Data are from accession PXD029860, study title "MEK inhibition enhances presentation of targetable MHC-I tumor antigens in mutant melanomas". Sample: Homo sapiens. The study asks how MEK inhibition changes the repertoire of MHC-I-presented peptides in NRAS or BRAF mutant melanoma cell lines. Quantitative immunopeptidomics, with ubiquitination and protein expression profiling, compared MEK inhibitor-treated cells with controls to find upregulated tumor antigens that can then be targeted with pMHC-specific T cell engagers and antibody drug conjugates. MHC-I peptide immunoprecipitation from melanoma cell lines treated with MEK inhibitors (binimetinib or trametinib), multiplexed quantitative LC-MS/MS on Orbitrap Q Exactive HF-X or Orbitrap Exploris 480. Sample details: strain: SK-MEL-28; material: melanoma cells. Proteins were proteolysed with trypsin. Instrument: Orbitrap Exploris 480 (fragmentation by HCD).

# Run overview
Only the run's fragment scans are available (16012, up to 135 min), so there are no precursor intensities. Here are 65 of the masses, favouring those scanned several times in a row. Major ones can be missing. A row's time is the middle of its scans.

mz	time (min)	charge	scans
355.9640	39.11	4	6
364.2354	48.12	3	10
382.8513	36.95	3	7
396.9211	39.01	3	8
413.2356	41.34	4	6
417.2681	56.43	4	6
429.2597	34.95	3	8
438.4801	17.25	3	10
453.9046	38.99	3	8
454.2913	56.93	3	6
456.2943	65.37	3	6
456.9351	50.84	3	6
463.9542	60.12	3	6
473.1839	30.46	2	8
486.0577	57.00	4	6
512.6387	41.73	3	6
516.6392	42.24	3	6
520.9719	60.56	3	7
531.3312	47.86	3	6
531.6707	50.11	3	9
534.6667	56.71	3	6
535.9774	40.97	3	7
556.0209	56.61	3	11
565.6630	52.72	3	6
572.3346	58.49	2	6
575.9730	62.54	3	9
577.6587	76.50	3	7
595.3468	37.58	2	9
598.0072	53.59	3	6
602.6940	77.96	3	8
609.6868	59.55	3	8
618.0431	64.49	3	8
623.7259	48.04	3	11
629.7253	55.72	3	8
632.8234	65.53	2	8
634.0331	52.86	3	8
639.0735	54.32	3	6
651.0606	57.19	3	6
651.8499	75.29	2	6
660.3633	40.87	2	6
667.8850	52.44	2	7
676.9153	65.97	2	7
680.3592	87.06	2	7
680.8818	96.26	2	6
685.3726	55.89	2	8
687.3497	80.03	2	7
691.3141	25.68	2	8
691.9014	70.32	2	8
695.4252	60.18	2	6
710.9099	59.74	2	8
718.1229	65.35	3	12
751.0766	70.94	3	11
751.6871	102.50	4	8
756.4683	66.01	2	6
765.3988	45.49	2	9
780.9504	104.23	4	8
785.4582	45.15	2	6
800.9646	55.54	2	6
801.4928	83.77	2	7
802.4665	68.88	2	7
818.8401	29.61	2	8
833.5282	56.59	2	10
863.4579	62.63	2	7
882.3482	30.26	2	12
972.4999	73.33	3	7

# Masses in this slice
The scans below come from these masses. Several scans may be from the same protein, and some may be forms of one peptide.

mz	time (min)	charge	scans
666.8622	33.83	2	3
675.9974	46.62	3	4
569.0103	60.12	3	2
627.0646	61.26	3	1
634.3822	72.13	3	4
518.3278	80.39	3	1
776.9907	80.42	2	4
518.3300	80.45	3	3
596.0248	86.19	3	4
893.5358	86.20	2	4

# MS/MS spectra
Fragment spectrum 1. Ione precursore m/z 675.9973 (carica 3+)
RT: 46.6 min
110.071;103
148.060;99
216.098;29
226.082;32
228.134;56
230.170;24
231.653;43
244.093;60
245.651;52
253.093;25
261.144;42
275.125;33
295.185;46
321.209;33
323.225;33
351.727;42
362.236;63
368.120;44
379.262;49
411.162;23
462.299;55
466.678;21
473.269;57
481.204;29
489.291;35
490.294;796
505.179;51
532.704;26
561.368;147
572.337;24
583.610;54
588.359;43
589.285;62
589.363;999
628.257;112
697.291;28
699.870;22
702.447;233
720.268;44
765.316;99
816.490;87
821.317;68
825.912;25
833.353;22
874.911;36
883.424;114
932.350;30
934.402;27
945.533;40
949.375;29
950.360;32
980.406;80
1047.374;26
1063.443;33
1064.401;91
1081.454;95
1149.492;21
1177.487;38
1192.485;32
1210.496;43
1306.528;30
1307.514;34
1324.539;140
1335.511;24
Peptide: [TMTpro]-GQVINETSQHHDDLE
Probability correct: 99%
What each peak is: {"110.071": "immonium H", "148.060": "y1", "216.098": "internal-SQ", "226.082": "internal-NE-H2O", "228.134": "internal-QV", "244.093": "internal-NE", "253.093": "internal-HD", "261.144": "y2", "275.125": "internal-HH", "362.236": "b1", "368.120": "internal-HDD", "462.299": "a2", "473.269": "b2-NH3", "481.204": "internal-HDDL", "490.294": "b2", "505.179": "internal-HHDD", "561.368": "a3", "572.337": "b3-NH3", "589.363": "b3", "628.257": "y5", "699.870": "b10^2", "702.447": "b4", "765.316": "y6", "816.490": "b5", "825.912": "b12^2", "874.911": "b13-NH3^2", "883.424": "b13^2", "945.533": "b6", "980.406": "y8", "1063.443": "y9-H2O", "1081.454": "y9", "1192.485": "y10-H2O", "1210.496": "y10", "1306.528": "y11-H2O", "1307.514": "y11-NH3", "1324.539": "y11"}

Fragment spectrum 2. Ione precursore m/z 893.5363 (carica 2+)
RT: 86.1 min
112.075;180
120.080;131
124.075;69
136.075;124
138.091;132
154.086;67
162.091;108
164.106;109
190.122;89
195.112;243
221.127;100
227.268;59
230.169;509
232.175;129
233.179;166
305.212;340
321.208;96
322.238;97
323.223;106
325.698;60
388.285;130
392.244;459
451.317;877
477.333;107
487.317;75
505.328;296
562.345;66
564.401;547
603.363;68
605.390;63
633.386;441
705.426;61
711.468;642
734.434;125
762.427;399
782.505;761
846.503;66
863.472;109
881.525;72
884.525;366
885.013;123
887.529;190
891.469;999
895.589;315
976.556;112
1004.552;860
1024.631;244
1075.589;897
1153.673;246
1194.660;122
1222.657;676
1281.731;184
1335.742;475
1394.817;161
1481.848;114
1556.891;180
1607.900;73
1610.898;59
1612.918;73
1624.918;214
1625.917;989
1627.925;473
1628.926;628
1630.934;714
Peptide: [TMTpro]-SLQEEIAFLK[TMTpro]
Probability correct: 99%
What each peak is: {"120.080": "immonium F", "305.212": "whole tag", "392.244": "b1", "451.317": "y1", "477.333": "a2", "487.317": "b2-H2O", "505.328": "b2", "564.401": "y2", "605.390": "a3", "633.386": "b3", "711.468": "y3", "734.434": "a4", "762.427": "b4", "782.505": "y4", "863.472": "a5", "884.525": "precursor-H2O^2", "885.013": "precursor-NH3^2", "891.469": "b5", "895.589": "y5", "976.556": "a6", "1004.552": "b6", "1024.631": "y6", "1075.589": "b7", "1153.673": "y7", "1194.660": "a8", "1222.657": "b8", "1281.731": "y8", "1335.742": "b9", "1394.817": "y9"}

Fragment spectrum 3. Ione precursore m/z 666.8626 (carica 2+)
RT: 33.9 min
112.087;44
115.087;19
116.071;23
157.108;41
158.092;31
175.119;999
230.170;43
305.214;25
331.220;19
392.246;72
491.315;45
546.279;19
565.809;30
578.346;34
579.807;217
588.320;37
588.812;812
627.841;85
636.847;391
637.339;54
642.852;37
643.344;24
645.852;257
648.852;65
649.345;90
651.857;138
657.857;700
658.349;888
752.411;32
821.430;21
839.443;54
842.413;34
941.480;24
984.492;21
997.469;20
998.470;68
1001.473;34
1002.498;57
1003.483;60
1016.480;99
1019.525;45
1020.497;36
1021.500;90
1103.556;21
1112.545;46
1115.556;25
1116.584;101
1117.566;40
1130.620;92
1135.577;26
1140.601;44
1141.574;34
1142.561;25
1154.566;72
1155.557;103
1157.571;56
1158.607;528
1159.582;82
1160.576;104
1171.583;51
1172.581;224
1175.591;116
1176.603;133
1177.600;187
Peptide: [TMTpro]-SVSSSSYRR
Probability correct: 98%
What each peak is: {"112.087": "immonium R-NH3", "157.108": "y1-H2O", "158.092": "y1-NH3", "175.119": "y1", "305.214": "whole tag", "331.220": "y2", "392.246": "b1", "491.315": "b2", "578.346": "b3", "579.807": "b8^2", "657.857": "precursor-H2O^2", "658.349": "precursor-NH3^2", "752.411": "b5", "821.430": "b6-H2O", "839.443": "b6", "842.413": "y7", "941.480": "y8", "984.492": "b7-H2O", "1002.498": "b7", "1130.620": "a8", "1140.601": "b8-H2O", "1141.574": "b8-NH3", "1158.607": "b8"}

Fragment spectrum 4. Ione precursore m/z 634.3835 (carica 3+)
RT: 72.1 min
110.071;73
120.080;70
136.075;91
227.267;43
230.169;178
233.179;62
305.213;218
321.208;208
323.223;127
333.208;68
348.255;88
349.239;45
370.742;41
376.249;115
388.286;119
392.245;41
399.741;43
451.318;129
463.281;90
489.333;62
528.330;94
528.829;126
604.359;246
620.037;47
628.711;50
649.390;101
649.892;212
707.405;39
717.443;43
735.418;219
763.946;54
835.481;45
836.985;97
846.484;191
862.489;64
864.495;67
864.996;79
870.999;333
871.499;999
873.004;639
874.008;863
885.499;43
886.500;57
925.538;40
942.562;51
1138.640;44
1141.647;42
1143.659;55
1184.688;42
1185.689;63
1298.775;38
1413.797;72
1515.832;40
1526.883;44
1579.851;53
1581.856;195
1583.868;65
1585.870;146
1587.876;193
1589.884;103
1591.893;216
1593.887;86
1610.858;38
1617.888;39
Peptide: [TMTpro]-ALDIEIATYRK[TMTpro]
Probability correct: 99%
What each peak is: {"136.075": "immonium Y", "305.213": "whole tag", "348.255": "a1", "376.249": "b1", "451.318": "y1", "489.333": "b2", "528.330": "y6^2", "604.359": "b3", "649.390": "y8^2", "717.443": "b4", "846.484": "b5", "925.538": "y5-NH3", "942.562": "y5", "1184.688": "y7"}

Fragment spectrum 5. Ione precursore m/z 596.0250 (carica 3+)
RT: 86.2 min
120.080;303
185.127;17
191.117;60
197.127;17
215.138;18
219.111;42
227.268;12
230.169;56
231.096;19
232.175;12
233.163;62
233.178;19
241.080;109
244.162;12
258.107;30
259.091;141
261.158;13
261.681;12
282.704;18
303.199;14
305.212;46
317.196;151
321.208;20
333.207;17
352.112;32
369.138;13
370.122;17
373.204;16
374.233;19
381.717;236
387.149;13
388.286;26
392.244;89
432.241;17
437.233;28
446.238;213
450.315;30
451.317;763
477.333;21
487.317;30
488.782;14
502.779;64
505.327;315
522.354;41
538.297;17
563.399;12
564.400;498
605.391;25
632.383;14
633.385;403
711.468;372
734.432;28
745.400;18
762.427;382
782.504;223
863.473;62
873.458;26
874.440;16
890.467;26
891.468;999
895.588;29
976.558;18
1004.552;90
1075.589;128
Same neutral mass as scan 2, at another charge and at about the same time. Shared peaks include scan 2's b5, b6, b7, y1, y2, y3, y4 and y5.
Peptide: [TMTpro]-SLQEEIAFLK[TMTpro]
Probability correct: 99%
What each peak is: {"120.080": "immonium F", "185.127": "internal-IA", "191.117": "internal-AF-CO", "219.111": "internal-AF", "231.096": "internal-EE-CO", "233.163": "internal-FL-CO", "241.080": "internal-EE-H2O", "258.107": "internal-QE", "259.091": "internal-EE", "261.158": "internal-FL", "282.704": "y2^2", "305.212": "whole tag", "369.138": "internal-QEE-H2O", "387.149": "internal-QEE", "392.244": "b1", "451.317": "y1", "477.333": "a2", "487.317": "b2-H2O", "505.327": "b2", "564.400": "y2", "605.391": "a3", "633.385": "b3", "711.468": "y3", "734.432": "a4", "745.400": "b4-NH3", "762.427": "b4", "782.504": "y4", "863.473": "a5", "873.458": "b5-H2O", "874.440": "b5-NH3", "891.468": "b5", "895.588": "y5", "976.558": "a6", "1004.552": "b6", "1075.589": "b7"}

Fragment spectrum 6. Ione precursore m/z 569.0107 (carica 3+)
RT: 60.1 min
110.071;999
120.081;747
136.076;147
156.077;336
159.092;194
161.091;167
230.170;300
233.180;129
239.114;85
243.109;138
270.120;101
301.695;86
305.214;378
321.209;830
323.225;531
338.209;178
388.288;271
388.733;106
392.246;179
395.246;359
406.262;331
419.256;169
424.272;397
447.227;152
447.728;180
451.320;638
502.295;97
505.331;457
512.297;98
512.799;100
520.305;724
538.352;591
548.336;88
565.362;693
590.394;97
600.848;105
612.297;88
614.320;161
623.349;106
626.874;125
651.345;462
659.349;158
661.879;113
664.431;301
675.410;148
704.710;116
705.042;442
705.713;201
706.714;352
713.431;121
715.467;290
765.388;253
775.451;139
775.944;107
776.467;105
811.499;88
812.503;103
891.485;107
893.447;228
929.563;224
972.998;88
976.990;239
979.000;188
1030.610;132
Peptide: [TMTpro]-SLPLVDTHSK[TMTpro]
Probability correct: 99%
What each peak is: {"110.071": "immonium H", "305.214": "whole tag", "338.209": "y3^2", "388.733": "y4^2", "392.246": "b1", "451.320": "y1", "505.331": "b2", "538.352": "y2", "600.848": "y8^2", "675.410": "y3", "715.467": "b4", "891.485": "y5", "929.563": "b6", "1030.610": "b7"}

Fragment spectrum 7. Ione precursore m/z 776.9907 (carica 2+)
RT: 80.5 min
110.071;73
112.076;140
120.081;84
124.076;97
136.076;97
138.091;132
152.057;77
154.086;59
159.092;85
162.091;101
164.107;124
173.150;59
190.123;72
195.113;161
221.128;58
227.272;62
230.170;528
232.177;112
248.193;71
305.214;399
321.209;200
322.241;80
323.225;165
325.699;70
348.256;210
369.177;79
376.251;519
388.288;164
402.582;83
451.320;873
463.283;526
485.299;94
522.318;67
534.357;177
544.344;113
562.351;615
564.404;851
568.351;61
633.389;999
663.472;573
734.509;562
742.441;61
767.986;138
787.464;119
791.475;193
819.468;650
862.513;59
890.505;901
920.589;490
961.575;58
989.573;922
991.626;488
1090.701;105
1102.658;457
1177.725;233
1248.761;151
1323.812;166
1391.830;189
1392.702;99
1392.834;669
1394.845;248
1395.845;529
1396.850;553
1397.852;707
Peptide: [TMTpro]-ASVAWAVLK[TMTpro]
Probability correct: 99%
What each peak is: {"159.092": "immonium W", "305.214": "whole tag", "348.256": "a1", "376.251": "b1", "451.320": "y1", "463.283": "b2", "534.357": "a3", "544.344": "b3-H2O", "562.351": "b3", "564.404": "y2", "633.389": "b4", "663.472": "y3", "734.509": "y4", "767.986": "precursor-H2O^2", "791.475": "a5", "819.468": "b5", "862.513": "a6", "890.505": "b6", "920.589": "y5", "961.575": "a7", "989.573": "b7", "991.626": "y6", "1090.701": "y7", "1102.658": "b8", "1177.725": "y8"}

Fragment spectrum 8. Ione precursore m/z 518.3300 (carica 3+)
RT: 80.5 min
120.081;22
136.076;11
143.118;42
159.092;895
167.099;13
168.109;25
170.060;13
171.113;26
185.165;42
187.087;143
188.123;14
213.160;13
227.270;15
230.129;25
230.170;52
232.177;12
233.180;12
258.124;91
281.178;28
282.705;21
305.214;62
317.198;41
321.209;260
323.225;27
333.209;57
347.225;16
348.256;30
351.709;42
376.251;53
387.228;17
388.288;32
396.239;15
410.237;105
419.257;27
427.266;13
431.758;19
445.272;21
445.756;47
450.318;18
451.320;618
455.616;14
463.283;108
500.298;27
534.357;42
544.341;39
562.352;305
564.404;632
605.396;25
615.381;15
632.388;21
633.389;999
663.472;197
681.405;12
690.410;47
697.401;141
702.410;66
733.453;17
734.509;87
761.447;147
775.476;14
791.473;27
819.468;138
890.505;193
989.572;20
Same neutral mass as scan 7, in a different charge state and at about the same time. Recurring here: that scan's b4, b5, b6, b7, y1, y2, y3 and y4.
Peptide: [TMTpro]-ASVAWAVLK[TMTpro]
Probability correct: 99%
What each peak is: {"143.118": "internal-VA-CO", "159.092": "immonium W", "171.113": "internal-VA", "185.165": "internal-VL-CO", "213.160": "internal-VL", "230.129": "internal-AW-CO", "258.124": "internal-AW", "282.705": "y2^2", "305.214": "whole tag", "348.256": "a1", "376.251": "b1", "445.272": "b2-H2O", "451.320": "y1", "463.283": "b2", "534.357": "a3", "544.341": "b3-H2O", "562.352": "b3", "564.404": "y2", "605.396": "a4", "615.381": "b4-H2O", "633.389": "b4", "663.472": "y3", "734.509": "y4", "791.473": "a5", "819.468": "b5", "890.505": "b6", "989.572": "b7"}

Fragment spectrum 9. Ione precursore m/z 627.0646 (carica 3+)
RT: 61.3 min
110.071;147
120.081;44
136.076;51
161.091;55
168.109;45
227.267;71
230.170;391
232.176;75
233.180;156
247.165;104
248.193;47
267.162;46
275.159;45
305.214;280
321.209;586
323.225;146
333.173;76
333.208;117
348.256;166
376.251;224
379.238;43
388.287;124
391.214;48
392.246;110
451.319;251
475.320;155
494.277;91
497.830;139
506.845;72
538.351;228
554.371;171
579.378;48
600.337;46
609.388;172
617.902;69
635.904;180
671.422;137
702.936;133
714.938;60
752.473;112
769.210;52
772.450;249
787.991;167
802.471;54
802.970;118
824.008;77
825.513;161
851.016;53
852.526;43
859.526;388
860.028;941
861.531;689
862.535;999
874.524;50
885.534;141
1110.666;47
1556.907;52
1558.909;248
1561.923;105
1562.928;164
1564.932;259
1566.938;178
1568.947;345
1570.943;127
Peptide: [TMTpro]-AVSK[TMTpro]LYASK[TMTpro]
Probability correct: 99%
What each peak is: {"136.076": "immonium Y", "305.214": "whole tag", "348.256": "a1", "376.251": "b1", "451.319": "y1", "475.320": "b2", "497.830": "b4^2", "538.351": "y2", "554.371": "b5^2", "609.388": "y3", "635.904": "b6^2", "671.422": "b7^2", "702.936": "y7^2", "714.938": "b8^2", "752.473": "y8^2", "772.450": "y4", "885.534": "y5"}

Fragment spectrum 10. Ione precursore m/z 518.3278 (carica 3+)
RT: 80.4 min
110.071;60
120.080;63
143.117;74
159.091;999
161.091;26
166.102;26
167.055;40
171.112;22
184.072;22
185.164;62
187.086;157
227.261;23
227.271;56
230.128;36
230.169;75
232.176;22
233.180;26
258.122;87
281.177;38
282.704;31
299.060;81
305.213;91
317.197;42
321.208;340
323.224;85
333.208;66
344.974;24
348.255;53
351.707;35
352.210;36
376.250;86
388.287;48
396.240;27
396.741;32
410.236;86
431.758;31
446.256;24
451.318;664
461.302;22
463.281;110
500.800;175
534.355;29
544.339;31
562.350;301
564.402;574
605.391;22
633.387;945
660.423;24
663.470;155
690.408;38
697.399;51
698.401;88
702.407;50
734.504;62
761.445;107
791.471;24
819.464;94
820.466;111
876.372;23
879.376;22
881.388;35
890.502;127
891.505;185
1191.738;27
The same neutral mass as scan 7, in a different charge state and at about the same time. Shared peaks include scan 7's b3, b4, b5, b6, y1, y2, y3 and y4.
Peptide: [TMTpro]-ASVAWAVLK[TMTpro]
Probability correct: 99%
What each peak is: {"143.117": "internal-VA-CO", "159.091": "immonium W", "171.112": "internal-VA", "230.128": "internal-AW-CO", "258.122": "internal-AW", "282.704": "y2^2", "305.213": "whole tag", "348.255": "a1", "376.250": "b1", "451.318": "y1", "463.281": "b2", "534.355": "a3", "544.339": "b3-H2O", "562.350": "b3", "564.402": "y2", "605.391": "a4", "633.387": "b4", "663.470": "y3", "734.504": "y4", "791.471": "a5", "819.464": "b5", "890.502": "b6"}

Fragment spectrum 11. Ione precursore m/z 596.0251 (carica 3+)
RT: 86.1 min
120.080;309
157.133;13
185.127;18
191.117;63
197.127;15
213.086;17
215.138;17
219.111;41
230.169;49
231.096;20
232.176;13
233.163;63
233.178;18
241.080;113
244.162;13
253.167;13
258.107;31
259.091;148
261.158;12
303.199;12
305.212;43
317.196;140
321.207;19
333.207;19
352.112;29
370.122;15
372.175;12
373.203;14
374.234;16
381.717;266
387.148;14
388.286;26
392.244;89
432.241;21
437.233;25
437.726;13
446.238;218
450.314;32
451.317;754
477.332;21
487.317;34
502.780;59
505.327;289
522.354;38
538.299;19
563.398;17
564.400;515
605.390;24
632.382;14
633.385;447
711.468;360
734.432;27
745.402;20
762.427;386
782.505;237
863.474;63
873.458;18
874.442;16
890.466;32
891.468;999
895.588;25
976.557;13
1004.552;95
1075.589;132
The same precursor as scan 5 and at about the same time. Shared peaks include scan 5's b5, b6, b7, y1, y2, y3, y4 and y5.
Peptide: [TMTpro]-SLQEEIAFLK[TMTpro]
Probability correct: 99%
What each peak is: {"120.080": "immonium F", "157.133": "internal-IA-CO", "185.127": "internal-IA", "191.117": "internal-AF-CO", "219.111": "internal-AF", "231.096": "internal-EE-CO", "233.163": "internal-FL-CO", "241.080": "internal-EE-H2O", "258.107": "internal-QE", "259.091": "internal-EE", "261.158": "internal-FL", "305.212": "whole tag", "372.175": "internal-EEI", "387.148": "internal-QEE", "392.244": "b1", "451.317": "y1", "477.332": "a2", "487.317": "b2-H2O", "505.327": "b2", "564.400": "y2", "605.390": "a3", "633.385": "b3", "711.468": "y3", "734.432": "a4", "745.402": "b4-NH3", "762.427": "b4", "782.505": "y4", "863.474": "a5", "873.458": "b5-H2O", "874.442": "b5-NH3", "891.468": "b5", "895.588": "y5", "976.557": "a6", "1004.552": "b6", "1075.589": "b7"}

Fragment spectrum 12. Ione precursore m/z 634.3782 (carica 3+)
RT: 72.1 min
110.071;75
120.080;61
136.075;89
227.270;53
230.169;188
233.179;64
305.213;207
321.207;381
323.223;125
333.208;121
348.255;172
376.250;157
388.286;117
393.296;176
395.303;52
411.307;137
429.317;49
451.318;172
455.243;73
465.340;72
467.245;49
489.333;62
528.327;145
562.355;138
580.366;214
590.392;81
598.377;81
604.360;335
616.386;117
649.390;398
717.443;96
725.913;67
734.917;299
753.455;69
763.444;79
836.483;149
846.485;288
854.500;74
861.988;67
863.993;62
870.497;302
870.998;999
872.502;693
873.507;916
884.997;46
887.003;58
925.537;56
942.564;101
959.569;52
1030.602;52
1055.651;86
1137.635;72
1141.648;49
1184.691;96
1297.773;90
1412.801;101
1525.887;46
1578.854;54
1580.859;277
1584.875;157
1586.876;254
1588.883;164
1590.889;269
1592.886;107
Same precursor as scan 4 and at about the same time. Shared peaks include scan 4's b3, b4, b5, y1, y5, y6^2, y7 and y8^2.
Peptide: [TMTpro]-ALDIEIATYRK[TMTpro]
Probability correct: 90%
What each peak is: {"136.075": "immonium Y", "305.213": "whole tag", "348.255": "a1", "376.250": "b1", "451.318": "y1", "489.333": "b2", "528.327": "y6^2", "590.392": "y2-NH3", "604.360": "b3", "649.390": "y8^2", "717.443": "b4", "725.913": "b10^2", "753.455": "y3-NH3", "763.444": "y10^2", "846.485": "b5", "854.500": "y4-NH3", "925.537": "y5-NH3", "942.564": "y5", "959.569": "b6", "1030.602": "b7", "1055.651": "y6", "1184.691": "y7", "1297.773": "y8", "1412.801": "y9", "1525.887": "y10"}

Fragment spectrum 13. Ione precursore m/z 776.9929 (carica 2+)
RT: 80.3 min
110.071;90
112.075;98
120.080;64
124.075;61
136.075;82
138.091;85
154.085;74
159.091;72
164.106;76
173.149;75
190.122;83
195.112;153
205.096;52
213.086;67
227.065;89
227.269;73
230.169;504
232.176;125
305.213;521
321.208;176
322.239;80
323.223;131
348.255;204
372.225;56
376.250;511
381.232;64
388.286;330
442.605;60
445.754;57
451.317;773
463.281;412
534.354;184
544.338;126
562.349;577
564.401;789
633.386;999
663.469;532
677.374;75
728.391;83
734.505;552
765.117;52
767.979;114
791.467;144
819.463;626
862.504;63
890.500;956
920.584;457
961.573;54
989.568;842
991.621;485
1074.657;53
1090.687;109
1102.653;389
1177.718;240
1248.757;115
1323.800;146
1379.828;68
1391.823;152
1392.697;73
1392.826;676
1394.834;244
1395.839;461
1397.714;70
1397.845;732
The same neutral mass as scan 8, in a different charge state and at about the same time. Recurring here: that scan's b4, b5, b6, b7, y1, y2, y3 and y4.
Peptide: [TMTpro]-ASVAWAVLK[TMTpro]
Probability correct: 99%
What each peak is: {"159.091": "immonium W", "305.213": "whole tag", "348.255": "a1", "376.250": "b1", "451.317": "y1", "463.281": "b2", "534.354": "a3", "544.338": "b3-H2O", "562.349": "b3", "564.401": "y2", "633.386": "b4", "663.469": "y3", "734.505": "y4", "767.979": "precursor-H2O^2", "791.467": "a5", "819.463": "b5", "862.504": "a6", "890.500": "b6", "920.584": "y5", "961.573": "a7", "989.568": "b7", "991.621": "y6", "1074.657": "a8", "1090.687": "y7", "1102.653": "b8", "1177.718": "y8"}

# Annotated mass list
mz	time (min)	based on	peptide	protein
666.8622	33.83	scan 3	[TMTpro]-SVSSSSYRR	VIM
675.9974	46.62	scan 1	[TMTpro]-GQVINETSQHHDDLE	VIM
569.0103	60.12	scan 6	[TMTpro]-SLPLVDTHSK[TMTpro]	VIM
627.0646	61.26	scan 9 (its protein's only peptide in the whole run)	[TMTpro]-AVSK[TMTpro]LYASK[TMTpro]	CHMP3 (rests on one peptide)
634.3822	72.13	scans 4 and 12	[TMTpro]-ALDIEIATYRK[TMTpro]	VIM (or a close relative)
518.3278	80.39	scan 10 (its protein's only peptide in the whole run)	[TMTpro]-ASVAWAVLK[TMTpro]	CNTNAP3B (or a close relative) (rests on one peptide)
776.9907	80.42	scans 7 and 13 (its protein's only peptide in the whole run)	[TMTpro]-ASVAWAVLK[TMTpro]	CNTNAP3B (or a close relative) (rests on one peptide)
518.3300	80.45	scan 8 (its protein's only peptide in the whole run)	[TMTpro]-ASVAWAVLK[TMTpro]	CNTNAP3B (or a close relative) (rests on one peptide)
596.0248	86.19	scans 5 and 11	[TMTpro]-SLQEEIAFLK[TMTpro]	VIM
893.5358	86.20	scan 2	[TMTpro]-SLQEEIAFLK[TMTpro]	VIM

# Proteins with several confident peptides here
- Scans 1, 2, 3, 4, 5, 6, 11 and 12: 5 peptides of Vimentin (VIM, P08670). These scans cover residues 5-13, 226-235, 392-402, 430-439 and 452-466 of its 466 residues. 1 of the peptides could also come from a close relative.